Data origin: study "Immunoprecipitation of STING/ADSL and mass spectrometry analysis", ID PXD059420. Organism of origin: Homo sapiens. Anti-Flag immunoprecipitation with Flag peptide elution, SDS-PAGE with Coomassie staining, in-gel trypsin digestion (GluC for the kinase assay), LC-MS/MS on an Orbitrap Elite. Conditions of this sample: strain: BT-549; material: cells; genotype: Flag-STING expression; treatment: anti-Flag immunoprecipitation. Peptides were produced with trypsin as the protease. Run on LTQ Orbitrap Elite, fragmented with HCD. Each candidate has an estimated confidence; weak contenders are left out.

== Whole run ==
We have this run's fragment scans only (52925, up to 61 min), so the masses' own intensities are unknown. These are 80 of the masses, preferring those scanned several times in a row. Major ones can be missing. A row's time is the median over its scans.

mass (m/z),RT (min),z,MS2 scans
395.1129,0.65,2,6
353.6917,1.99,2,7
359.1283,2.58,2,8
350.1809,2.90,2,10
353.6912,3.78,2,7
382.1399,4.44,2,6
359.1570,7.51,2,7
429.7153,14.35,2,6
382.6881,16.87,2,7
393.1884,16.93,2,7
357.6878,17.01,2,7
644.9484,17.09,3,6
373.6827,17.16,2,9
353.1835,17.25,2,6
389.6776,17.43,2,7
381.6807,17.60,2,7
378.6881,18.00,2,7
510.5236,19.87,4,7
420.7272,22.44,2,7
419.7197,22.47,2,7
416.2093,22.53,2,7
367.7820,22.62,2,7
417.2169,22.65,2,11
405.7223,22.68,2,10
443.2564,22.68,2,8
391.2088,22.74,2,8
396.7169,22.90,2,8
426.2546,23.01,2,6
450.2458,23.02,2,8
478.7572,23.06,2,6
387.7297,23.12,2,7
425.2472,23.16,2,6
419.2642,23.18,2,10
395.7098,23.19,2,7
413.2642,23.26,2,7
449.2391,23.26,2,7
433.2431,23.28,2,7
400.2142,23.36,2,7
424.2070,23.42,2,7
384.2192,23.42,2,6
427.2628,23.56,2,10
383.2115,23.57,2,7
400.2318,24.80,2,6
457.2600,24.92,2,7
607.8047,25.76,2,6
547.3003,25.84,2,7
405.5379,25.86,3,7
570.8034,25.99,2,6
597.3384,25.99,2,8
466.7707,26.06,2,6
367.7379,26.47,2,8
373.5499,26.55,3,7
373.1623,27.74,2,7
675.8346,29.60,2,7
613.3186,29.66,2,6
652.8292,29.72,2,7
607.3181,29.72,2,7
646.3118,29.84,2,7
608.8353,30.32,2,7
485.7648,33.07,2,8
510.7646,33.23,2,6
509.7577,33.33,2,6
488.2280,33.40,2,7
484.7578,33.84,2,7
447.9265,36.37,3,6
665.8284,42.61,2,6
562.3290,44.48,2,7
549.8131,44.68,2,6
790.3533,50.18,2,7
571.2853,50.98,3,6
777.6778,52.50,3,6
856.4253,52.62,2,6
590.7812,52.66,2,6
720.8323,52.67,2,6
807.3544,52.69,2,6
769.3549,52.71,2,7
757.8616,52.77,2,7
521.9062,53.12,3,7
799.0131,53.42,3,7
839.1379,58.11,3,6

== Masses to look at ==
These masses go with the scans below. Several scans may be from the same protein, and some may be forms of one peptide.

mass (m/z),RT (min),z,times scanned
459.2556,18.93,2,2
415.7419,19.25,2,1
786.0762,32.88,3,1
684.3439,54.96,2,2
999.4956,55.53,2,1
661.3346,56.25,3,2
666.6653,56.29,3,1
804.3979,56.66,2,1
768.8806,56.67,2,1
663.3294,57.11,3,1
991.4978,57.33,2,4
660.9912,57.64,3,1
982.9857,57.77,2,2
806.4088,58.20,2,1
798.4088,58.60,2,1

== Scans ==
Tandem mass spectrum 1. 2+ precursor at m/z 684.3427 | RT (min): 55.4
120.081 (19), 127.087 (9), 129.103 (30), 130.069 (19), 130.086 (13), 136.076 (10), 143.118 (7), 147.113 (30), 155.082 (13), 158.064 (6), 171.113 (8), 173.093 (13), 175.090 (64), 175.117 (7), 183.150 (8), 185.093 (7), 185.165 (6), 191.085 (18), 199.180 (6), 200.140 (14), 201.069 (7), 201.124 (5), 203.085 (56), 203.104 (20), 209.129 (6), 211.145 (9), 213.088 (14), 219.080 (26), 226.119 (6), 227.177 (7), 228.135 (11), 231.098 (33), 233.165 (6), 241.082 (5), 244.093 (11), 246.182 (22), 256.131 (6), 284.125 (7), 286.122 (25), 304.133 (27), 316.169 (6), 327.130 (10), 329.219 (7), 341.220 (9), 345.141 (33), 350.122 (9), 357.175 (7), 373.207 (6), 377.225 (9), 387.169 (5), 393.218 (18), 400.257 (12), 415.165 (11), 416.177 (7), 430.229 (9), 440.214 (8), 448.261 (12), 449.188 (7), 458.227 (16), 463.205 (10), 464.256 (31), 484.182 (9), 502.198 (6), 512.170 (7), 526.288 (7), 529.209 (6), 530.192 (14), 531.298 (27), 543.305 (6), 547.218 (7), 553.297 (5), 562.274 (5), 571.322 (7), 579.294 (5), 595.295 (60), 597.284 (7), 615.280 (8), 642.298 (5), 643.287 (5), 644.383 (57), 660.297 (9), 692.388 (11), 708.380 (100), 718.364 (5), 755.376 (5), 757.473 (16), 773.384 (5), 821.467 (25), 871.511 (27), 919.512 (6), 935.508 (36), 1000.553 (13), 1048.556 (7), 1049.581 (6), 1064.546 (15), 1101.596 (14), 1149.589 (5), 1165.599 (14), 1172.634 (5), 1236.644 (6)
Sequence: MATENIIMAM[Oxidation]VK, probability 85%; or MATENIIM[Oxidation]AMVK, probability 15%
Protein: Adenylosuccinate lyase (ADSL, P30566)
Ion assignments, assuming the first: {"y1": 147.11, "y2": 246.18, "y3": 393.22, "y4": 464.26, "y5": 595.30, "y6": 708.38, "y7": 821.47, "y8": 935.51, "y9": 1064.55, "y10": 1165.60, "y11": 1236.64, "b2": 203.09, "b3": 304.13, "b5": 547.22, "b6": 660.30, "b7": 773.38, "y1-H2O": 129.10, "y1-NH3": 130.09, "y3-CH4SO": 329.22, "y4-CH4SO": 400.26, "y5-CH4SO": 531.30, "y6-CH4SO": 644.38, "y8-CH4SO": 871.51, "y9-CH4SO": 1000.55, "y10-CH4SO": 1101.60, "y11-CH4SO": 1172.63, "b3-H2O": 286.12, "b4-H2O": 415.17, "b5-H2O": 529.21, "b5-NH3": 530.19, "b6-H2O": 642.30, "b7-H2O": 755.38, "a2": 175.09, "internal AT-H2O": 155.08, "internal AT": 173.09, "internal AM[Oxidation]-CO": 191.09, "internal II-CO": 199.18, "internal NI-CO": 200.14, "internal TE-CO": 203.10, "internal TE-H2O": 213.09, "internal AM[Oxidation]": 219.08, "internal II": 227.18, "internal NI": 228.14, "internal TE": 231.10, "internal EN": 244.09, "internal IMA": 316.17, "internal TEN-H2O": 327.13, "internal NII": 341.22, "internal TEN": 345.14, "internal MAM[Oxidation]": 350.12, "internal ENI": 357.18, "internal ATEN": 416.18, "internal MAM[Oxidation]V": 449.19, "internal TENI": 458.23, "internal IMAM[Oxidation]": 463.21}

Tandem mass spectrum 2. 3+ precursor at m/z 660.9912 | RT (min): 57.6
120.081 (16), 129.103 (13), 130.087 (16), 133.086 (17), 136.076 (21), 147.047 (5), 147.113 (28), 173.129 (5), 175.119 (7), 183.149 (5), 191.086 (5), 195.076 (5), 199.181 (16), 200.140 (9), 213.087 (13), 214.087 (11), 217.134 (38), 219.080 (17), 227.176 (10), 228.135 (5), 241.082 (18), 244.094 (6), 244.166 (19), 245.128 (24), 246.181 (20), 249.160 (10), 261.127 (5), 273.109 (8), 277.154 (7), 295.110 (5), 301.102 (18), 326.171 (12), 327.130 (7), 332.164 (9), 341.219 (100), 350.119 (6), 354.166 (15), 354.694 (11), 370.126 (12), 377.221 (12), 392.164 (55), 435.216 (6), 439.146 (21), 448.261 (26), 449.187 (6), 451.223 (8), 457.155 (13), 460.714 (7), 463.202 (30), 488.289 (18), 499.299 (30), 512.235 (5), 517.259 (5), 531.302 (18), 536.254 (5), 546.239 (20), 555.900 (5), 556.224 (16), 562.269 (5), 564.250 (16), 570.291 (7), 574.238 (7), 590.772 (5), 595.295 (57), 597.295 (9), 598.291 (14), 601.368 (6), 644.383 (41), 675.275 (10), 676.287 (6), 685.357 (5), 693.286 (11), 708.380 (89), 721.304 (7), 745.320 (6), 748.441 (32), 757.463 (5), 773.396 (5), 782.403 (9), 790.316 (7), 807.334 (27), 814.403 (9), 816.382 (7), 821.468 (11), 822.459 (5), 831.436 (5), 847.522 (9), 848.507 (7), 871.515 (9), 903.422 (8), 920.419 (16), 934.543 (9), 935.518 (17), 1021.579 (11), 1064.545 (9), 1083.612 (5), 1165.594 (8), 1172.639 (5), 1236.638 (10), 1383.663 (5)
Against scan 1, this peptide measures about 613.28 Da heavier. Recurring here: scan 1's y2, y5, y6, y7, y8, y9, y10 and y11.
Sequence: [Gln->pyro-Glu]-QELPFM[Oxidation]ATENIIM[Oxidation]AMVK, probability 99%
Protein: Adenylosuccinate lyase (ADSL, P30566)
Ion assignments: {"y1": 147.11, "y2": 246.18, "y3": 377.22, "y4": 448.26, "y5": 595.30, "y6": 708.38, "y6++": 354.69, "y7": 821.47, "y8": 935.52, "y9": 1064.55, "y10": 1165.59, "y11": 1236.64, "y12": 1383.66, "y14++": 814.40, "b2": 241.08, "b3": 354.17, "b4": 451.22, "b5": 598.29, "b6": 745.32, "y1-H2O": 129.10, "y1-NH3": 130.09, "y6-CH4SO": 644.38, "y7-CH4SO": 757.46, "y8-CH4SO": 871.52, "y11-CH4SO": 1172.64, "y14-CH4SO++": 782.40, "a2": 213.09, "a3": 326.17, "a5": 570.29, "internal IM[Oxidation]A": 332.16, "internal NII": 341.22, "internal M[Oxidation]AM": 350.12, "internal PFM[Oxidation]": 392.16, "internal M[Oxidation]AMV": 449.19, "internal PFM[Oxidation]A": 463.20, "internal PFM[Oxidation]AT": 564.25, "F immonium": 120.08}

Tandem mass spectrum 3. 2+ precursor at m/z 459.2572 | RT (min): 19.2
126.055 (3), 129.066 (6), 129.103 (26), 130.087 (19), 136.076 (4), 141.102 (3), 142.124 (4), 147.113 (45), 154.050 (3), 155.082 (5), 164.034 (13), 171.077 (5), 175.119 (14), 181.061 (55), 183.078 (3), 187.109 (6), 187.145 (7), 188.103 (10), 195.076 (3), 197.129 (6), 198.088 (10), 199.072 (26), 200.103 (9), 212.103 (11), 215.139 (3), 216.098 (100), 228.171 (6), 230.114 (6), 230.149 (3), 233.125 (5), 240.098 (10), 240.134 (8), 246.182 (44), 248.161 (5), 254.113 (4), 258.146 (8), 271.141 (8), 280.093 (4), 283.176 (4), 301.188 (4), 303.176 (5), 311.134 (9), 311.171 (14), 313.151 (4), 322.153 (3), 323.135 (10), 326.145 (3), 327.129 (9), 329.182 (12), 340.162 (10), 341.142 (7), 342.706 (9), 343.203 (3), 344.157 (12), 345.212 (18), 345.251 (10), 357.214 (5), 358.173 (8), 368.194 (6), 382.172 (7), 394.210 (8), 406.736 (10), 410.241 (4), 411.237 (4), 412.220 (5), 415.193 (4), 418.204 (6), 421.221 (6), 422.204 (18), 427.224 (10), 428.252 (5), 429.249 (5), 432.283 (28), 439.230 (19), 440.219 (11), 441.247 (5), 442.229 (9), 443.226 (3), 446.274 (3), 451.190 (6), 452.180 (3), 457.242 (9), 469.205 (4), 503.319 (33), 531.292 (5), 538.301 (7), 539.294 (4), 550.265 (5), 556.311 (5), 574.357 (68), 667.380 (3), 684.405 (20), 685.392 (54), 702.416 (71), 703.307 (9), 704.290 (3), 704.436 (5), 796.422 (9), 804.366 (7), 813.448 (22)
Sequence: SQQAASVVK, probability 99%
Protein: Adenylosuccinate lyase (ADSL, P30566)
Ion assignments: {"y1": 147.11, "y2": 246.18, "y3": 345.25, "y4": 432.28, "y5": 503.32, "y6": 574.36, "y7": 702.42, "b2": 216.10, "b3": 344.16, "b4": 415.19, "y1-H2O": 129.10, "y1-NH3": 130.09, "y2-H2O": 228.17, "y7-H2O": 684.41, "y7-NH3": 685.39, "y7-H2O++": 342.71, "y8-NH3": 813.45, "y8-H2O++": 406.74, "b2-H2O": 198.09, "b2-NH3": 199.07, "b3-H2O": 326.15, "b3-NH3": 327.13, "b5-NH3": 469.21, "a2": 188.10, "internal SV": 187.11, "internal QA": 200.10, "internal AAS-H2O": 212.10, "internal AAS": 230.11, "internal ASV-H2O": 240.13, "internal ASV": 258.15, "internal QAA": 271.14, "internal AASV": 329.18, "internal ASVV": 357.21, "internal QAAS": 358.17}

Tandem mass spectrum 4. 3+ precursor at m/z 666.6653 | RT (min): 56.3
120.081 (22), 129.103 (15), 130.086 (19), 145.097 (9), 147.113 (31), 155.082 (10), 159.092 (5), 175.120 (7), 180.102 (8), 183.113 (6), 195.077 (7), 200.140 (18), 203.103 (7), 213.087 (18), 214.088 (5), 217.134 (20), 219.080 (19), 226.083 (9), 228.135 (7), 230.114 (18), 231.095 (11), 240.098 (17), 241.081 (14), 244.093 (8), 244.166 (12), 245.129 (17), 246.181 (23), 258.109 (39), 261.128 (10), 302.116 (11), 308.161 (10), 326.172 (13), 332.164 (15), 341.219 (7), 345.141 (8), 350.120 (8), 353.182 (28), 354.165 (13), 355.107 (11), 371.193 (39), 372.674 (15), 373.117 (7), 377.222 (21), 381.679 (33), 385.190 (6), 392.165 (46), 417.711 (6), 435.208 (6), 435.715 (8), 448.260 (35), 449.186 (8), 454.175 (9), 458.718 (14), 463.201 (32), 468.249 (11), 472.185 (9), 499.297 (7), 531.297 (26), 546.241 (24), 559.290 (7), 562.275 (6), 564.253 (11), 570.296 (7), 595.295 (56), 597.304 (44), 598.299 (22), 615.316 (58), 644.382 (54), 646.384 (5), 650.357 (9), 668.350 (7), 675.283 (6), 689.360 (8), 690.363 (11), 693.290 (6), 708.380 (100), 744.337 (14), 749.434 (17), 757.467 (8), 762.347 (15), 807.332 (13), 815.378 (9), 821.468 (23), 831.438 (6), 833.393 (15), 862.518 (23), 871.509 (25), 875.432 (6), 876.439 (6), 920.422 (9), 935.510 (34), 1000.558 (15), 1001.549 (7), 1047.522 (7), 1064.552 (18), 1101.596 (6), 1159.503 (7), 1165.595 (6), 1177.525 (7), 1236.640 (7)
Compared with scan 2, this peptide measures about 17.02 Da heavier. Shared peaks include that scan's y4, y5, y6, y7, y8, y9, y10 and y11. Shifted by that mass: scan 2's b2 to 258.11, b3 to 371.19, b4 to 468.25, b5 to 615.32, b6 to 762.35.
Sequence: QELPFM[Oxidation]ATENIIM[Oxidation]AMVK, probability 99%
Protein: Adenylosuccinate lyase (ADSL, P30566)
Ion assignments: {"y1": 147.11, "y2": 246.18, "y3": 377.22, "y4": 448.26, "y5": 595.30, "y6": 708.38, "y7": 821.47, "y8": 935.51, "y9": 1064.55, "y10": 1165.60, "y11": 1236.64, "b2": 258.11, "b3": 371.19, "b4": 468.25, "b5": 615.32, "b6": 762.35, "b7": 833.39, "b10": 1177.53, "y1-H2O": 129.10, "y1-NH3": 130.09, "y5-CH4SO": 531.30, "y6-CH4SO": 644.38, "y7-CH4SO": 757.47, "y8-CH4SO": 871.51, "y9-CH4SO": 1000.56, "y9-NH3": 1047.52, "y10-CH4SO": 1101.60, "b2-H2O": 240.10, "b2-NH3": 241.08, "b3-H2O": 353.18, "b3-NH3": 354.17, "b5-H2O": 597.30, "b6-H2O": 744.34, "b7-H2O": 815.38, "b10-H2O": 1159.50, "a2": 230.11, "internal NI-CO": 200.14, "internal PF-CO": 217.13, "internal M[Oxidation]A": 219.08, "internal EN-H2O": 226.08, "internal NI": 228.14, "internal EN": 244.09, "internal PF": 245.13, "internal IM[Oxidation]": 261.13, "internal IM[Oxidation]A": 332.16, "internal NII": 341.22, "internal TEN": 345.14, "internal M[Oxidation]AM": 350.12, "internal PFM[Oxidation]": 392.17, "internal PFM[Oxidation]A": 463.20, "internal PFM[Oxidation]AT": 564.25, "internal PFM[Oxidation]ATE": 693.29, "F immonium": 120.08}

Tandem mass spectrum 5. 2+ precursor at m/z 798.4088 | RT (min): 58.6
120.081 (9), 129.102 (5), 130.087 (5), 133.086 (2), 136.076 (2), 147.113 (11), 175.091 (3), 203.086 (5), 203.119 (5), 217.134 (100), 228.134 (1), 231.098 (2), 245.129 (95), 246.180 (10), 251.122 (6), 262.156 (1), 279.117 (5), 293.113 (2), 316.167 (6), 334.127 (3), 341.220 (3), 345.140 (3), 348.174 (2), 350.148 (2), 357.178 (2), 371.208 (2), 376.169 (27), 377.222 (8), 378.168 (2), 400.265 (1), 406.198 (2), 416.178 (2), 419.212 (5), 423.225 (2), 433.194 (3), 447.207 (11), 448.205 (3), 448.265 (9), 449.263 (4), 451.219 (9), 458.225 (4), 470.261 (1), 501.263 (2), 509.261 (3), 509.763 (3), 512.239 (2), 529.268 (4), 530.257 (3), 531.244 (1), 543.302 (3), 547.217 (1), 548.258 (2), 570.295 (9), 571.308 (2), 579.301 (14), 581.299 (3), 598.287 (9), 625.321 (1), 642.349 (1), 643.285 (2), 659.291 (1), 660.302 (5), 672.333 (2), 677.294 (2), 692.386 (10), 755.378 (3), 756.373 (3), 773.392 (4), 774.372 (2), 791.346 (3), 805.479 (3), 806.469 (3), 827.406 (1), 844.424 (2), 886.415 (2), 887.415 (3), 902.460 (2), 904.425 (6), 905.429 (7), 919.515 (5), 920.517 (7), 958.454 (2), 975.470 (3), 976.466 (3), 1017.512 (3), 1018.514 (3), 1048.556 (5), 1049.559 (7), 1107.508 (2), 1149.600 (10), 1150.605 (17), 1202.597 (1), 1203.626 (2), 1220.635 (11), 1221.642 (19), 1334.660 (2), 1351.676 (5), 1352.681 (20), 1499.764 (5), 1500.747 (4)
Against scan 1, the neutral mass is about 228.13 Da heavier. The peaks in common include that scan's y1 and y2. Moved by the same mass: scan 1's y4 to 692.39 (y6 here).
Sequence: PFMATENIIMAMVK, probability 99%
Protein: Adenylosuccinate lyase (ADSL, P30566)
Ion assignments: {"y1": 147.11, "y2": 246.18, "y3": 377.22, "y4": 448.27, "y5": 579.30, "y6": 692.39, "y7": 805.48, "y8": 919.52, "y9": 1048.56, "y10": 1149.60, "y11": 1220.64, "y12": 1351.68, "b2": 245.13, "b3": 376.17, "b4": 447.21, "b5": 548.26, "b6": 677.29, "b7": 791.35, "b8": 904.43, "b9": 1017.51, "y1-H2O": 129.10, "y1-NH3": 130.09, "y11-NH3": 1203.63, "y12-NH3": 1334.66, "b6-H2O": 659.29, "b8-H2O": 886.42, "a2": 217.13, "a3": 348.17, "a4": 419.21, "internal MA-CO": 175.09, "internal MA": 203.09, "internal NI": 228.13, "internal TE": 231.10, "internal FM-CO": 251.12, "internal FM": 279.12, "internal IMA": 316.17, "internal MAM": 334.13, "internal NII": 341.22, "internal TEN": 345.14, "internal ENI": 357.18, "internal ATEN": 416.18, "internal MAMV": 433.19, "internal TENI": 458.23, "internal ENII": 470.26, "F immonium": 120.08, "b8 iso1": 905.43, "b9 iso1": 1018.51, "y9 iso1": 1049.56}

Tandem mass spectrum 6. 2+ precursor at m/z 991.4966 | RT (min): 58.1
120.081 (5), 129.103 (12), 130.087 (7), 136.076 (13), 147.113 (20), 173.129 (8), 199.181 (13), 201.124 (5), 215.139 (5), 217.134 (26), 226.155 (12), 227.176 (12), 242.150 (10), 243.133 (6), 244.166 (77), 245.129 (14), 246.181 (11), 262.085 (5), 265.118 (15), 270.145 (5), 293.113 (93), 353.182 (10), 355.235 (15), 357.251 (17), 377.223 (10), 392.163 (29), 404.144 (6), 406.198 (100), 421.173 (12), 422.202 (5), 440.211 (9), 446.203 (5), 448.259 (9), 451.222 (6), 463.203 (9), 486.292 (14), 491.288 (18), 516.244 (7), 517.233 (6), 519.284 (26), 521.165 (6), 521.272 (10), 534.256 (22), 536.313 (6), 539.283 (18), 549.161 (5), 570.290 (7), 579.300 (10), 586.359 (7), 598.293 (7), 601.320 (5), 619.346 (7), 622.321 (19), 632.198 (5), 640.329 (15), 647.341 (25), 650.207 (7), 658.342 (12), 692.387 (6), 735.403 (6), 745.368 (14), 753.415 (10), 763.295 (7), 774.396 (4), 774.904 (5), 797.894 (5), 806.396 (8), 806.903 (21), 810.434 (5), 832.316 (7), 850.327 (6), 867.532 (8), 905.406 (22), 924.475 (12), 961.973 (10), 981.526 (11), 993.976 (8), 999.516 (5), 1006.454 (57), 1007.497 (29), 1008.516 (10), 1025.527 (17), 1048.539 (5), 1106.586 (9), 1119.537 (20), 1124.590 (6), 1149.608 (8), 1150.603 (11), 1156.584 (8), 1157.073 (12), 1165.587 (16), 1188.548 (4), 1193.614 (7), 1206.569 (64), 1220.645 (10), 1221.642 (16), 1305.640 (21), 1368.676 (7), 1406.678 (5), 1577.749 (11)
Against scan 4, this peptide measures about 16.00 Da lighter. Shared peaks include that scan's y1, y2, y3 and y4. Moved by the same mass: scan 4's y5 to 579.30, y6 to 692.39, y9 to 1048.54, y10 to 1149.61, y11 to 1220.65.
Sequence: QELPFM[Oxidation]ATENIIMAMVK, probability 90%
Protein: Adenylosuccinate lyase (ADSL, P30566)
Ion assignments: {"y1": 147.11, "y2": 246.18, "y3": 377.22, "y4": 448.26, "y5": 579.30, "y6": 692.39, "y9": 1048.54, "y10": 1149.61, "y11": 1220.65, "y14++": 806.40, "y1-H2O": 129.10, "y1-NH3": 130.09, "y14-NH3++": 797.89, "b3-H2O": 353.18, "b4-NH3": 451.22, "b5-NH3": 598.29, "F immonium": 120.08}

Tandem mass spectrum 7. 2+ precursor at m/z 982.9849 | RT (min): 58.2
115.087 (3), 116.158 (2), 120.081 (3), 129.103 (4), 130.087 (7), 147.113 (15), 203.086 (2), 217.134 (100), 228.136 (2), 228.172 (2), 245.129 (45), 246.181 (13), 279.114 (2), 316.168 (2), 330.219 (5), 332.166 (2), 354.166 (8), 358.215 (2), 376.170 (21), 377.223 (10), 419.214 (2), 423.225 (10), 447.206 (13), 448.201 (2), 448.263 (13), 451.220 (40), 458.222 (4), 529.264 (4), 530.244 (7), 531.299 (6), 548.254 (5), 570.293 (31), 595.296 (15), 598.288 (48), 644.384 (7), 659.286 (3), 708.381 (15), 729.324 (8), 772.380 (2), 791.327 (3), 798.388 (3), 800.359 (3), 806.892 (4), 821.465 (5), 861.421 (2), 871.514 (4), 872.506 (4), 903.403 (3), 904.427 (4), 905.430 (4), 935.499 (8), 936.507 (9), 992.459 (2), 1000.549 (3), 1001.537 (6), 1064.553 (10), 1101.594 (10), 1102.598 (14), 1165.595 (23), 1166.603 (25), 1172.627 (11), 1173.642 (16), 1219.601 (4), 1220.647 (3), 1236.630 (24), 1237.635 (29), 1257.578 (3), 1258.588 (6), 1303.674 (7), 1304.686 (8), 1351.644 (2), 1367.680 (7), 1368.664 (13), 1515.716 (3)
Compared with scan 2, the neutral mass is about 16.00 Da lighter. The peaks in common include scan 2's y4, y5, y6, y7, y8, y9, y10 and y11. Moved by the same mass: that scan's b6 to 729.32, y12 to 1367.68.
Sequence: [Gln->pyro-Glu]-QELPFMATENIIM[Oxidation]AMVK, probability 99%
Protein: Adenylosuccinate lyase (ADSL, P30566)
Ion assignments: {"y1": 147.11, "y2": 246.18, "y3": 377.22, "y4": 448.26, "y5": 595.30, "y6": 708.38, "y7": 821.47, "y8": 935.50, "y9": 1064.55, "y10": 1165.60, "y11": 1236.63, "y12": 1367.68, "b3": 354.17, "b4": 451.22, "b5": 598.29, "b6": 729.32, "b7": 800.36, "b11": 1257.58, "y1-H2O": 129.10, "y1-NH3": 130.09, "y2-H2O": 228.17, "y5-CH4SO": 531.30, "y6-CH4SO": 644.38, "y9-CH4SO": 1000.55, "y10-CH4SO": 1101.59, "y11-NH3": 1219.60, "y12-CH4SO": 1303.67, "a4": 423.23, "a5": 570.29, "internal IM[Oxidation]A": 332.17, "internal LPF": 358.22, "internal PFM": 376.17, "internal PFMA": 447.21, "internal TENI": 458.22, "internal PFMAT": 548.25, "F immonium": 120.08, "y10-CH4SO iso1": 1102.60, "y10 iso1": 1166.60, "y11 iso1": 1237.64, "y12-CH4SO iso1": 1304.69}

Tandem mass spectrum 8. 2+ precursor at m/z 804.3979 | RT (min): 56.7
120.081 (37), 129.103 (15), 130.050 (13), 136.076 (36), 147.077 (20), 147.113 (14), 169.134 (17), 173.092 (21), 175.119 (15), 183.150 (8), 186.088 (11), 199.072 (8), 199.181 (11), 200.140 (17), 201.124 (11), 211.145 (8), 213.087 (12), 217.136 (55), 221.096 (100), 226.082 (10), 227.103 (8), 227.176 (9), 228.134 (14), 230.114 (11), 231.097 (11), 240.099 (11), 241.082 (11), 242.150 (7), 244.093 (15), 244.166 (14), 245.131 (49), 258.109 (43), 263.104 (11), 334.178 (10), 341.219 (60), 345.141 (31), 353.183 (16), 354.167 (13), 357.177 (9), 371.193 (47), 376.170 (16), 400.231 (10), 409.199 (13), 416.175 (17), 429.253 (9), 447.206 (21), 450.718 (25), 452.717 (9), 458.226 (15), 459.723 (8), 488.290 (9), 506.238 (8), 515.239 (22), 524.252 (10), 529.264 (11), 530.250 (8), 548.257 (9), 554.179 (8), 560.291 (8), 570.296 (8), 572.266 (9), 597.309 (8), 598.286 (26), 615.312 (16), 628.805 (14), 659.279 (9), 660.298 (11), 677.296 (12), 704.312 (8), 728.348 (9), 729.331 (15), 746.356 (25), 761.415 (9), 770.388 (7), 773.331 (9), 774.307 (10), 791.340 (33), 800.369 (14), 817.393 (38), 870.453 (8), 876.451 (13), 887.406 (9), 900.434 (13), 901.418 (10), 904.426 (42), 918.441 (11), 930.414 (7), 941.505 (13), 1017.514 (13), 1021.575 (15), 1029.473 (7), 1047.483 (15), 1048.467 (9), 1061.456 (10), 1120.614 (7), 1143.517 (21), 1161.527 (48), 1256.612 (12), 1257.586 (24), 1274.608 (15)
Against scan 4, the neutral mass is about 390.19 Da lighter. Shared peaks include scan 4's b2, b3 and b5.
Sequence: QELPFMATENIIMA, probability 99%
Protein: Adenylosuccinate lyase (ADSL, P30566)
Ion assignments: {"y2": 221.10, "y3": 334.18, "b2": 258.11, "b3": 371.19, "b5": 615.31, "b6": 746.36, "b7": 817.39, "b8": 918.44, "b9": 1047.48, "b10": 1161.53, "b11": 1274.61, "y4-H2O": 429.25, "b2-H2O": 240.10, "b2-NH3": 241.08, "b3-H2O": 353.18, "b3-NH3": 354.17, "b5-H2O": 597.31, "b5-NH3": 598.29, "b6-H2O": 728.35, "b6-NH3": 729.33, "b7-NH3": 800.37, "b8-H2O": 900.43, "b8-NH3": 901.42, "b9-H2O": 1029.47, "b10-H2O": 1143.52, "b11-H2O": 1256.61, "b11-NH3": 1257.59, "a2": 230.11, "internal NII": 341.22, "internal TEN": 345.14, "internal ENI": 357.18, "internal PFM": 376.17, "internal ATEN": 416.18, "internal PFMA": 447.21, "internal TENI": 458.23, "internal PFMAT": 548.26, "internal PFMATE": 677.30, "F immonium": 120.08}

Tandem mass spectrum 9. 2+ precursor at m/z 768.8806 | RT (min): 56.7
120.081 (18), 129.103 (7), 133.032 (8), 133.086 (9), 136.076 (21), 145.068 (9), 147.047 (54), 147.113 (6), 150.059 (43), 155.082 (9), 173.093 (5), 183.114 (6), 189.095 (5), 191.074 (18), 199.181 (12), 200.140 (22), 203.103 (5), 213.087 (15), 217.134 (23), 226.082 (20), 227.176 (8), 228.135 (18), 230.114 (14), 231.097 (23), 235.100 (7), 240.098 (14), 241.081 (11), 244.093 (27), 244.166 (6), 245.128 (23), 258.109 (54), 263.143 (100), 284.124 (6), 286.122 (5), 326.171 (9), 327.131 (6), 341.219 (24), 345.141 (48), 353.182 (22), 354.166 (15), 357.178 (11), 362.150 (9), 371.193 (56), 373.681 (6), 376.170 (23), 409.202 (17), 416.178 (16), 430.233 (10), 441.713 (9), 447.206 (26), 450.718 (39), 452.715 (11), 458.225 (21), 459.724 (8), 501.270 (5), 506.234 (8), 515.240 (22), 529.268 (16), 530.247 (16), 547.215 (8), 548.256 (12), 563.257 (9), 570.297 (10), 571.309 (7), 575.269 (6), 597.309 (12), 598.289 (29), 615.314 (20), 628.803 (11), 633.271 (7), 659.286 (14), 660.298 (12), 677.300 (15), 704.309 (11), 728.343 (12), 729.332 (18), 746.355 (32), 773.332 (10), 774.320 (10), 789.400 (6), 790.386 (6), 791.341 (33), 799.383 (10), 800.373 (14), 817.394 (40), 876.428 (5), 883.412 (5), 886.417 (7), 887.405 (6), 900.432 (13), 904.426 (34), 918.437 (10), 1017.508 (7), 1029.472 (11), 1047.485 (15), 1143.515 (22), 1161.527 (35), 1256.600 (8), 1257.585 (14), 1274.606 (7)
Compared with scan 8, the neutral mass is about 71.03 Da lighter. The peaks in common include that scan's b3, b5, b6, b7, b8, b9, b10 and b11. Shifted by that mass: that scan's y2 to 150.06 (y1 here), y3 to 263.14 (y2 here).
Sequence: QELPFMATENIIM, probability 99%
Protein: Adenylosuccinate lyase (ADSL, P30566)
Ion assignments: {"y1": 150.06, "y2": 263.14, "b2": 258.11, "b3": 371.19, "b5": 615.31, "b6": 746.36, "b7": 817.39, "b8": 918.44, "b9": 1047.49, "b10": 1161.53, "b11": 1274.61, "y8-H2O": 904.43, "b2-H2O": 240.10, "b2-NH3": 241.08, "b3-H2O": 353.18, "b3-NH3": 354.17, "b5-H2O": 597.31, "b5-NH3": 598.29, "b6-H2O": 728.34, "b6-NH3": 729.33, "b7-H2O": 799.38, "b7-NH3": 800.37, "b8-H2O": 900.43, "b9-H2O": 1029.47, "b10-H2O": 1143.52, "b11-H2O": 1256.60, "b11-NH3": 1257.59, "a2": 230.11, "a7": 789.40, "internal AT-H2O": 155.08, "internal AT": 173.09, "internal II-CO": 199.18, "internal NI-CO": 200.14, "internal TE-CO": 203.10, "internal TE-H2O": 213.09, "internal PF-CO": 217.13, "internal EN-H2O": 226.08, "internal II": 227.18, "internal NI": 228.14, "internal TE": 231.10, "internal EN": 244.09, "internal PF": 245.13, "internal TEN-H2O": 327.13, "internal NII": 341.22, "internal TEN": 345.14, "internal ENI": 357.18, "internal PFM": 376.17, "internal ATEN": 416.18, "internal PFMA": 447.21, "internal TENI": 458.23, "internal PFMAT": 548.26, "internal PFMATE": 677.30, "F immonium": 120.08}

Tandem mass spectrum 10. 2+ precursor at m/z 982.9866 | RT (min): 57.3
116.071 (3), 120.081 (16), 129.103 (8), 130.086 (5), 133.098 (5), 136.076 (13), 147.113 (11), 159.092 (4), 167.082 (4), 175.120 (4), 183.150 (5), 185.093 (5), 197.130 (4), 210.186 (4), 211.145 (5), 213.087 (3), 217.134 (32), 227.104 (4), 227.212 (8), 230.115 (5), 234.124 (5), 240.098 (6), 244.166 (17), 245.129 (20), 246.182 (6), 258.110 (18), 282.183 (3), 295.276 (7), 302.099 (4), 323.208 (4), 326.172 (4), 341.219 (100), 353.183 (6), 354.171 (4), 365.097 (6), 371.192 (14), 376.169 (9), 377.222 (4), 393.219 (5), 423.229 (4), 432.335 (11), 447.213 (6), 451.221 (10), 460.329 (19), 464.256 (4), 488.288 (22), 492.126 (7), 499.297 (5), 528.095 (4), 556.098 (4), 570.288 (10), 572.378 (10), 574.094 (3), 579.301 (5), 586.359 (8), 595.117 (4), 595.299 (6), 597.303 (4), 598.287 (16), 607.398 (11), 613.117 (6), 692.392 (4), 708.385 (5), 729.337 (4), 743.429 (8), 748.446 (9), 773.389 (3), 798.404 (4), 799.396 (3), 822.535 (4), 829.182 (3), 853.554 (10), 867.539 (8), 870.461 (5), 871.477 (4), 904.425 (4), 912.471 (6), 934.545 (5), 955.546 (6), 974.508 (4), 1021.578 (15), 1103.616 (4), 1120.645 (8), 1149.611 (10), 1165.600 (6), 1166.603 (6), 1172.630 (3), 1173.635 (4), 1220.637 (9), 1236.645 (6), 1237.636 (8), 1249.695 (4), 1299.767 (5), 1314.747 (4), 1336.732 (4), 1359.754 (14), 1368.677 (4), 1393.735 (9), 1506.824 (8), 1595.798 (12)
The same precursor as scan 7. A modification may sit on another residue here, which would move the fragments between the two sites. The peaks in common include that scan's b5, b6, y1, y2, y5, y6, y10 and y11.
Sequence: [Gln->pyro-Glu]-QELPFMATENIIMAM[Oxidation]VK, probability 90%
Protein: Adenylosuccinate lyase (ADSL, P30566)
Ion assignments: {"y1": 147.11, "y2": 246.18, "y3": 393.22, "y4": 464.26, "y5": 595.30, "y6": 708.39, "y10": 1165.60, "y11": 1236.65, "b3": 354.17, "b4": 451.22, "b5": 598.29, "b6": 729.34, "y1-H2O": 129.10, "y1-NH3": 130.09, "a2": 213.09, "a3": 326.17, "a4": 423.23, "F immonium": 120.08, "y10 iso1": 1166.60}

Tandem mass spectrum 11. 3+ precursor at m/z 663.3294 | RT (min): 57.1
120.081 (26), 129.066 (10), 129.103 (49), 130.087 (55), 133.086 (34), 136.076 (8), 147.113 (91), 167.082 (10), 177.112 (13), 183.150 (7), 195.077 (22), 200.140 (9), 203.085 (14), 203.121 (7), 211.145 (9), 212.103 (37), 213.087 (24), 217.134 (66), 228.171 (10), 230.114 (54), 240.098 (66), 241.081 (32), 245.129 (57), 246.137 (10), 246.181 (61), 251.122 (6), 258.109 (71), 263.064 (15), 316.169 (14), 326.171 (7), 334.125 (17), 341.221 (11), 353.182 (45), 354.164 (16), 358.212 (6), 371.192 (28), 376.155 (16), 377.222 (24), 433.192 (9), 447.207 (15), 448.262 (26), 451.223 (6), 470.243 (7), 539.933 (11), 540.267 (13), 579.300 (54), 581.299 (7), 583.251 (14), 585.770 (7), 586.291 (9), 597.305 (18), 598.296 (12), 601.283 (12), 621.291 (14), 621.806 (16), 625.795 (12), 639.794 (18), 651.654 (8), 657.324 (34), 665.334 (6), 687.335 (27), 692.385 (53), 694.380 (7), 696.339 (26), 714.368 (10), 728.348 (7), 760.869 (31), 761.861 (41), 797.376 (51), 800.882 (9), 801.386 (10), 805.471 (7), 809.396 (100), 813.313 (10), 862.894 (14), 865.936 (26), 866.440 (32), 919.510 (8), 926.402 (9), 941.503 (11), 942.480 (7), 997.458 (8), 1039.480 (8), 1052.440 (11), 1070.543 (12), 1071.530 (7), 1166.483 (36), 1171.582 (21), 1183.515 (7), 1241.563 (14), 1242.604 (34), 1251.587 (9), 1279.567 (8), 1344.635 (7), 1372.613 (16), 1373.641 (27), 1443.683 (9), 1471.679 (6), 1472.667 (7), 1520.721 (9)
Relative to scan 6, the neutral mass is about 5.99 Da heavier. Recurring here: scan 6's y1, y2, y3, y4, y5 and y6. Shifted by that mass, divided by the ion's charge: that scan's y14++ to 809.40.
Sequence: QELPFMATENIIMAMVK and a sodium ion in place of a proton (+21.982 Da), position not fixed by the fragments, probability 90%
Protein: Adenylosuccinate lyase (ADSL, P30566)
Ion assignments: {"y1": 147.11, "y2": 246.18, "y3": 377.22, "y4": 448.26, "y5": 579.30, "y6": 692.39, "y7": 805.47, "y8": 919.51, "y9": 1070.54, "y10": 1171.58, "y10++": 586.29, "y11++": 621.81, "y12++": 687.34, "y13": 1520.72, "y13++": 760.87, "y14++": 809.40, "y14+++": 539.93, "y15++": 865.94, "b2": 258.11, "b3": 371.19, "b10": 1183.52, "y1-H2O": 129.10, "y1-NH3": 130.09, "y2-H2O": 228.17, "y14-NH3++": 800.88, "b2-H2O": 240.10, "b2-NH3": 241.08, "b3-H2O": 353.18, "b3-NH3": 354.16, "b4-NH3": 451.22, "b5-H2O": 597.31, "b6-H2O": 728.35, "b9-NH3": 1052.44, "b10-NH3": 1166.48, "b11-NH3": 1279.57, "a2": 230.11, "precursor-H2O+++": 657.32, "internal LP-CO": 183.15, "internal MA": 203.09, "internal LP": 211.15, "internal PF-CO": 217.13, "internal PF": 245.13, "internal IMA": 316.17, "internal MAM": 334.13, "internal NII": 341.22, "internal LPF": 358.21, "internal MAMV": 433.19, "internal PFMA": 447.21, "F immonium": 120.08, "y14+++ iso1": 540.27, "y14-NH3++ iso1": 801.39, "y15++ iso1": 866.44}

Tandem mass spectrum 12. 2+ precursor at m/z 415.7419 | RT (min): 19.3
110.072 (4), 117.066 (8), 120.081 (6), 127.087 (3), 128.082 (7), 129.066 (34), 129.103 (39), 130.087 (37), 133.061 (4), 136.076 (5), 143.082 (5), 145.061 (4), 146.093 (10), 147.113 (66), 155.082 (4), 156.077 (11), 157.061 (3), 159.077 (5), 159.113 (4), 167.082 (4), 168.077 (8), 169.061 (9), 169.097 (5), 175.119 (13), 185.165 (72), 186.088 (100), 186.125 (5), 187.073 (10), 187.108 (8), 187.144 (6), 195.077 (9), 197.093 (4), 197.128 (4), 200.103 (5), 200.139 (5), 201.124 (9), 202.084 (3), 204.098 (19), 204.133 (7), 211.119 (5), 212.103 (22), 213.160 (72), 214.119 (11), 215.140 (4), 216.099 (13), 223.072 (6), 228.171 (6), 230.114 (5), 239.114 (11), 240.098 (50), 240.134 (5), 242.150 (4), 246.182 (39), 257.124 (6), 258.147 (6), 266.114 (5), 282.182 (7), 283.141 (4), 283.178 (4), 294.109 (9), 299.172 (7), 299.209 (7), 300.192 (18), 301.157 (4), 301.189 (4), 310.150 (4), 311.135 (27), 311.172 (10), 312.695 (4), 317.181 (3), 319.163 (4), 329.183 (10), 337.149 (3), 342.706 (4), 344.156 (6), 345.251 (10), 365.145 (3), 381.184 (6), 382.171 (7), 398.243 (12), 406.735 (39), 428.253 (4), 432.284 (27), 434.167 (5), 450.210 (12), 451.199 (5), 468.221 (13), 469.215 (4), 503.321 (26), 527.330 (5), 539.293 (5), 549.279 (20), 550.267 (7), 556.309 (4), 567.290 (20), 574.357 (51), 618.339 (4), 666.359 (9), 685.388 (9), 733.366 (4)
Relative to scan 3, the neutral mass is about 87.03 Da lighter. Shared peaks include scan 3's y1, y2, y3, y4, y5 and y6. Shifted by that mass: that scan's b3 to 257.12 (b2 here).
Sequence: QQAASVVK, probability 99%
Protein: Adenylosuccinate lyase (ADSL, P30566)
Ion assignments: {"y1": 147.11, "y2": 246.18, "y3": 345.25, "y4": 432.28, "y5": 503.32, "y6": 574.36, "b2": 257.12, "y1-H2O": 129.10, "y1-NH3": 130.09, "y2-H2O": 228.17, "y7-NH3": 685.39, "y7-H2O++": 342.71, "b2-H2O": 239.11, "b2-NH3": 240.10, "b3-H2O": 310.15, "b3-NH3": 311.14, "b4-H2O": 381.18, "b4-NH3": 382.17, "b5-H2O": 468.22, "b6-H2O": 567.29, "b7-H2O": 666.36, "precursor-H2O++": 406.74, "internal AAS-H2O": 212.10, "internal AAS": 230.11, "internal ASV-H2O": 240.13, "internal ASV": 258.15, "internal AASV": 329.18}

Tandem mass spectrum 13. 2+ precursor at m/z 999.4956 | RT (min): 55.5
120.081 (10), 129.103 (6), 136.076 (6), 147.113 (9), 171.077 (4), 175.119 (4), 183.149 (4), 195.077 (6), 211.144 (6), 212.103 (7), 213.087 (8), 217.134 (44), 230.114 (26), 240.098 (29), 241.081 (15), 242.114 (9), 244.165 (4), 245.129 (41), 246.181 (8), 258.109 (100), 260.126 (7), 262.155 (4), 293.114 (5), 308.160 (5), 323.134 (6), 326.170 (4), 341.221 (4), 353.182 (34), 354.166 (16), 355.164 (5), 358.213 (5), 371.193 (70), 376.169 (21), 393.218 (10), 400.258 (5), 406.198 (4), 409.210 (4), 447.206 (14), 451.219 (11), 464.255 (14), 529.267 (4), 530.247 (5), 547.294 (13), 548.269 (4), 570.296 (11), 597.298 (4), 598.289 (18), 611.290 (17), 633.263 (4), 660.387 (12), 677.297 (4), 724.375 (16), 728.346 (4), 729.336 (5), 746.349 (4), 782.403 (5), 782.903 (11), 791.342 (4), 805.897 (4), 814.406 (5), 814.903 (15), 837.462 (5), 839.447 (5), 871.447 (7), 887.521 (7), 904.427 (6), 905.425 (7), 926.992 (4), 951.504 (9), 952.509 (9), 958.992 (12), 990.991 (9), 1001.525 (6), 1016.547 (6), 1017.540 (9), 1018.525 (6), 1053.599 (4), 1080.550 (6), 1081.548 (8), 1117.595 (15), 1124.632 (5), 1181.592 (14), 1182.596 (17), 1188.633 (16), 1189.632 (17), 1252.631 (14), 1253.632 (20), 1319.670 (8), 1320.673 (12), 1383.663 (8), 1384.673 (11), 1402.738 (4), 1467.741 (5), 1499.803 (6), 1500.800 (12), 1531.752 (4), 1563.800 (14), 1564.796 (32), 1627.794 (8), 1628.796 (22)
Same neutral mass as scan 4, in a different charge state. A modification may sit on another residue here, which would move the fragments between the two sites. The peaks in common include that scan's b2, b3, y1 and y2.
Sequence: QELPFMATENIIM[Oxidation]AM[Oxidation]VK, probability 99%
Protein: Adenylosuccinate lyase (ADSL, P30566)
Ion assignments: {"y1": 147.11, "y2": 246.18, "y3": 393.22, "y4": 464.26, "y5": 611.29, "y6": 724.38, "y7": 837.46, "y8": 951.50, "y9": 1080.55, "y10": 1181.59, "y11": 1252.63, "y12": 1383.66, "y14": 1627.79, "y14++": 814.41, "b2": 258.11, "b3": 371.19, "b6": 746.35, "y1-H2O": 129.10, "y4-CH4SO": 400.26, "y5-CH4SO": 547.29, "y9-CH4SO": 1016.55, "y10-CH4SO": 1117.60, "y11-CH4SO": 1188.63, "y12-CH4SO": 1319.67, "y14-CH4SO": 1563.80, "y14-CH4SO++": 782.40, "b2-H2O": 240.10, "b2-NH3": 241.08, "b3-H2O": 353.18, "b3-NH3": 354.17, "b4-NH3": 451.22, "b5-H2O": 597.30, "b5-NH3": 598.29, "b6-H2O": 728.35, "b6-NH3": 729.34, "a2": 230.11, "precursor-NH3++": 990.99, "internal LP-CO": 183.15, "internal LP": 211.14, "internal PF-CO": 217.13, "internal PF": 245.13, "internal NII": 341.22, "internal LPF": 358.21, "internal PFM": 376.17, "internal PFMA": 447.21, "internal PFMATE": 677.30, "F immonium": 120.08, "y8 iso1": 952.51, "y9 iso1": 1081.55, "y10 iso1": 1182.60, "y11-CH4SO iso1": 1189.63, "y11 iso1": 1253.63, "y12-CH4SO iso1": 1320.67, "y12 iso1": 1384.67}

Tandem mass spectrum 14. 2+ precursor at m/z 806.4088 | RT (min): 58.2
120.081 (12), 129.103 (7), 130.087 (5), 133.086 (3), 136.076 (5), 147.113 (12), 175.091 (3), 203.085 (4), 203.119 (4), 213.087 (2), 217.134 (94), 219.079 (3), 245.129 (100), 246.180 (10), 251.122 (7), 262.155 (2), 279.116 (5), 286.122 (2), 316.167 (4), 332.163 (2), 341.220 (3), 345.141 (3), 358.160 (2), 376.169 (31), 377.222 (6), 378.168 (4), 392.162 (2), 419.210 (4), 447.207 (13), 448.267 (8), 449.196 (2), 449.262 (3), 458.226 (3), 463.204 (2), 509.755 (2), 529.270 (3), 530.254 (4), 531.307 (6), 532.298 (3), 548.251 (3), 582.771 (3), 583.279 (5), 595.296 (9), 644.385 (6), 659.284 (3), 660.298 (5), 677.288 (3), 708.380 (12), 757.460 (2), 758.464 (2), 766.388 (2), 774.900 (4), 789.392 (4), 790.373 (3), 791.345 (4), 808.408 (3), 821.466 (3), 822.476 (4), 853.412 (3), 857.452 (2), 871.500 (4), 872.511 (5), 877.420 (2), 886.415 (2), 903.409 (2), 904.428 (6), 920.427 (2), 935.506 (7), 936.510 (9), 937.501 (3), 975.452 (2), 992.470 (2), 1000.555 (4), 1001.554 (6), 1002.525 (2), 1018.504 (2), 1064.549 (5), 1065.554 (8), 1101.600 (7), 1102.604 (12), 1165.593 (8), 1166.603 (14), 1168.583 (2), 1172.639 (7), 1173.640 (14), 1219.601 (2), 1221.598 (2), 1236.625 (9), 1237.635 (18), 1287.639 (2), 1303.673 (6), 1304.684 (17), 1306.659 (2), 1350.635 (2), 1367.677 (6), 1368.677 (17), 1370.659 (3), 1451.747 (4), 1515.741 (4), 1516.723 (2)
Against scan 5, this peptide measures about 16.00 Da heavier. Shared peaks include scan 5's b3, b4, b5, b7, b8, y1, y2 and y3. Moved by the same mass: scan 5's y5 to 595.30, y6 to 708.38, y7 to 821.47, y8 to 935.51, y9 to 1064.55.
Sequence: PFMATENIIM[Oxidation]AMVK, probability 99%
Protein: Adenylosuccinate lyase (ADSL, P30566)
Ion assignments: {"y1": 147.11, "y2": 246.18, "y3": 377.22, "y5": 595.30, "y6": 708.38, "y7": 821.47, "y8": 935.51, "y9": 1064.55, "y10": 1165.59, "y11": 1236.63, "y12": 1367.68, "b2": 245.13, "b3": 376.17, "b4": 447.21, "b5": 548.25, "b7": 791.35, "b8": 904.43, "y1-H2O": 129.10, "y1-NH3": 130.09, "y6-CH4SO": 644.39, "y7-CH4SO": 757.46, "y9-CH4SO": 1000.56, "y10-CH4SO": 1101.60, "y11-CH4SO": 1172.64, "y11-NH3": 1219.60, "y12-CH4SO": 1303.67, "b3-H2O": 358.16, "b6-H2O": 659.28, "b8-H2O": 886.42, "a2": 217.13, "a4": 419.21, "internal MA-CO": 175.09, "internal MA": 203.09, "internal M[Oxidation]A": 219.08, "internal FM-CO": 251.12, "internal FM": 279.12, "internal IM[Oxidation]A": 332.16, "internal NII": 341.22, "internal TEN": 345.14, "internal TENI": 458.23, "internal IM[Oxidation]AM": 463.20, "F immonium": 120.08}

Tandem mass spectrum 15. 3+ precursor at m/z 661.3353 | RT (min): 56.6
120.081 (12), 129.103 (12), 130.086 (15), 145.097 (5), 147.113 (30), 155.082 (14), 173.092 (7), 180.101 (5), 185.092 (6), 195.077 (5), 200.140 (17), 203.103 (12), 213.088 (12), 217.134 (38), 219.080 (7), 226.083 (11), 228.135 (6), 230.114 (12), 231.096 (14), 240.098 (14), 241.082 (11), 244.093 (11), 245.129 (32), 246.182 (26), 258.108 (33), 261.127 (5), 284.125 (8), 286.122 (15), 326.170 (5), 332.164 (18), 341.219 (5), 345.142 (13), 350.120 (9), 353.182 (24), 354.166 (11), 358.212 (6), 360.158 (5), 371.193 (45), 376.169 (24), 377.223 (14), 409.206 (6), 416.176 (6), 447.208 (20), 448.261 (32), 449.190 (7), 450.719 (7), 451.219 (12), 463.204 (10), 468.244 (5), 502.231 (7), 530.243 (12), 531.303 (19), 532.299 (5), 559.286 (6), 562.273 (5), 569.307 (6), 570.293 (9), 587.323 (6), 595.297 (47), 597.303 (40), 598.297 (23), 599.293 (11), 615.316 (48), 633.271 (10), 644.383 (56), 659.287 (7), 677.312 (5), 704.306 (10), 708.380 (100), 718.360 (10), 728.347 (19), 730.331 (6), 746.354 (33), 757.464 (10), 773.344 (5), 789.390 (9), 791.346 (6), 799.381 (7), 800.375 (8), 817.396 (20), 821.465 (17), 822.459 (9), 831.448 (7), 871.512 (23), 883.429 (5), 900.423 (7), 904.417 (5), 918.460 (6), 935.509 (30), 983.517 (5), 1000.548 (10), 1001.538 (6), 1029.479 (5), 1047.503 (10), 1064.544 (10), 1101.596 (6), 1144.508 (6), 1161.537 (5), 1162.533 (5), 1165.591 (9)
Same neutral mass as scan 6, at another charge, but 2 min earlier. A modification may sit on another residue here, which would move the fragments between the two sites. The peaks in common include that scan's y1, y2, y3 and y4.
Sequence: QELPFMATENIIM[Oxidation]AMVK, probability 99%
Protein: Adenylosuccinate lyase (ADSL, P30566)
Ion assignments: {"y1": 147.11, "y2": 246.18, "y3": 377.22, "y4": 448.26, "y5": 595.30, "y6": 708.38, "y7": 821.47, "y8": 935.51, "y9": 1064.54, "y10": 1165.59, "b2": 258.11, "b3": 371.19, "b4": 468.24, "b5": 615.32, "b6": 746.35, "b7": 817.40, "b10": 1161.54, "y1-H2O": 129.10, "y1-NH3": 130.09, "y6-CH4SO": 644.38, "y7-CH4SO": 757.46, "y8-CH4SO": 871.51, "y9-CH4SO": 1000.55, "y10-CH4SO": 1101.60, "y16-H2O++": 918.46, "b2-H2O": 240.10, "b2-NH3": 241.08, "b3-H2O": 353.18, "b3-NH3": 354.17, "b4-NH3": 451.22, "b5-H2O": 597.30, "b5-NH3": 598.30, "b6-H2O": 728.35, "b7-H2O": 799.38, "b7-NH3": 800.38, "b8-H2O": 900.42, "b9-H2O": 1029.48, "b10-NH3": 1144.51, "a2": 230.11, "a5": 587.32, "a6": 718.36, "internal AT-CO": 145.10, "internal AT-H2O": 155.08, "internal AT": 173.09, "internal NI-CO": 200.14, "internal TE-CO": 203.10, "internal TE-H2O": 213.09, "internal PF-CO": 217.13, "internal M[Oxidation]A": 219.08, "internal EN-H2O": 226.08, "internal NI": 228.14, "internal TE": 231.10, "internal EN": 244.09, "internal PF": 245.13, "internal IM[Oxidation]": 261.13, "internal IM[Oxidation]A": 332.16, "internal NII": 341.22, "internal TEN": 345.14, "internal M[Oxidation]AM": 350.12, "internal LPF": 358.21, "internal PFM": 376.17, "internal ATEN": 416.18, "internal PFMA": 447.21, "internal M[Oxidation]AMV": 449.19, "internal IM[Oxidation]AM": 463.20, "F immonium": 120.08, "b10 iso1": 1162.53}

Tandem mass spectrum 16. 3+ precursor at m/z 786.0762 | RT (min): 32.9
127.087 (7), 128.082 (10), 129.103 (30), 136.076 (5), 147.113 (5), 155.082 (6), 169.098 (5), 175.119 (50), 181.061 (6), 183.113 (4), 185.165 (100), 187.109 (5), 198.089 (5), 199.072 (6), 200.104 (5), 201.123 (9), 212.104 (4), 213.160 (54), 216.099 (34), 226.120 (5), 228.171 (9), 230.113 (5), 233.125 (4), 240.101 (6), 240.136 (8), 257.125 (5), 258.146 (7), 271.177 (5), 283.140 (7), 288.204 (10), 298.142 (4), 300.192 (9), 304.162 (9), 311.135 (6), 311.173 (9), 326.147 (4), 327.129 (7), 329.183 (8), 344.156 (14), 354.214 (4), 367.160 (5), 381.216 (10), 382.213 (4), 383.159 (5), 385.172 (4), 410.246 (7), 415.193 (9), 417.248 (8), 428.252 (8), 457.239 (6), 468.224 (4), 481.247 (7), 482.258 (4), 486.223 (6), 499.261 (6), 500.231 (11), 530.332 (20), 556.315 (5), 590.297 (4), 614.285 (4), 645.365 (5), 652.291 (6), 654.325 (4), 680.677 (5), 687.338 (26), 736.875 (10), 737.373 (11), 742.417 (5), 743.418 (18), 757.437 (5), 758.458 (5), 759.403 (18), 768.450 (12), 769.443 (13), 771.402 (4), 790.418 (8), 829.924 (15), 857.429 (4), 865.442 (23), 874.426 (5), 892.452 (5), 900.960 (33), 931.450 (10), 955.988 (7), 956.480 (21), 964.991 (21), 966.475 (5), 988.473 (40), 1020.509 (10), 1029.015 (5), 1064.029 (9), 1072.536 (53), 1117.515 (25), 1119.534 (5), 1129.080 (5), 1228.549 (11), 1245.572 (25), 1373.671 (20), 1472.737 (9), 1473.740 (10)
Sequence: VLSQQAASVVKQEGGDNDLIER, probability 99%
Protein: Adenylosuccinate lyase (ADSL, P30566)
Ion assignments: {"y1": 175.12, "y2": 304.16, "y3": 417.25, "y4": 530.33, "y6": 759.40, "y7": 874.43, "y8": 931.45, "y9": 988.47, "y10": 1117.52, "y11": 1245.57, "y12": 1373.67, "y12++": 687.34, "y13": 1472.74, "y13++": 736.88, "y15++": 829.92, "y16++": 865.44, "y17++": 900.96, "y18++": 964.99, "y19++": 1029.02, "y20++": 1072.54, "y21++": 1129.08, "b2": 213.16, "b3": 300.19, "b4": 428.25, "b5": 556.32, "y9-NH3++": 486.22, "y11-NH3": 1228.55, "y11-H2O++": 614.29, "y17-NH3++": 892.45, "y18-H2O++": 955.99, "y18-NH3++": 956.48, "y19-NH3++": 1020.51, "y20-NH3++": 1064.03, "a2": 185.17, "internal SV-H2O": 169.10, "internal LS-H2O": 183.11, "internal SV": 187.11, "internal SQ-H2O": 198.09, "internal QA": 200.10, "internal LS": 201.12, "internal AAS-H2O": 212.10, "internal SQ": 216.10, "internal VK": 228.17, "internal AAS": 230.11, "internal ASV-H2O": 240.14, "internal QQ": 257.13, "internal ASV": 258.15, "internal LSQ-H2O": 311.17, "internal SQQ-H2O": 326.15, "internal LSQ": 329.18, "internal SQQ": 344.16, "internal SQQA": 415.19, "internal LSQQ": 457.24, "y13++ iso1": 737.37, "y13 iso1": 1473.74}

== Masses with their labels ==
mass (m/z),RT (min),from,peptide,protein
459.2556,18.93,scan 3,SQQAASVVK,ADSL
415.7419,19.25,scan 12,QQAASVVK,ADSL
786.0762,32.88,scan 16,VLSQQAASVVKQEGGDNDLIER,ADSL
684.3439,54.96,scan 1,MATENIIMAM[Oxidation]VK (site uncertain),ADSL
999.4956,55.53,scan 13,QELPFMATENIIM[Oxidation]AM[Oxidation]VK,ADSL
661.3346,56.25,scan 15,QELPFMATENIIM[Oxidation]AMVK,ADSL
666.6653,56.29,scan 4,QELPFM[Oxidation]ATENIIM[Oxidation]AMVK,ADSL
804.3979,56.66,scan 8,QELPFMATENIIMA,ADSL
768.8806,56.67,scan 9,QELPFMATENIIM,ADSL
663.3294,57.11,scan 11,QELPFMATENIIMAMVK + a sodium ion in place of a proton (+21.982 Da) (site open),ADSL
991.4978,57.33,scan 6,QELPFM[Oxidation]ATENIIMAMVK,ADSL
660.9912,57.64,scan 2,[Gln->pyro-Glu]-QELPFM[Oxidation]ATENIIM[Oxidation]AMVK,ADSL
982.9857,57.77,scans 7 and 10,[Gln->pyro-Glu]-QELPFMATENIIM[Oxidation]AMVK,ADSL
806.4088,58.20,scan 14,PFMATENIIM[Oxidation]AMVK,ADSL
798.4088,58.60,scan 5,PFMATENIIMAMVK,ADSL

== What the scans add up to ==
- Scans 1, 2, 3, 4, 5, 6, 7, 8, 9, 10, 11, 12, 13, 14, 15 and 16: 8 peptides of Adenylosuccinate lyase (ADSL, P30566). These scans cover residues 375-391 and 405-426 of its 484 residues.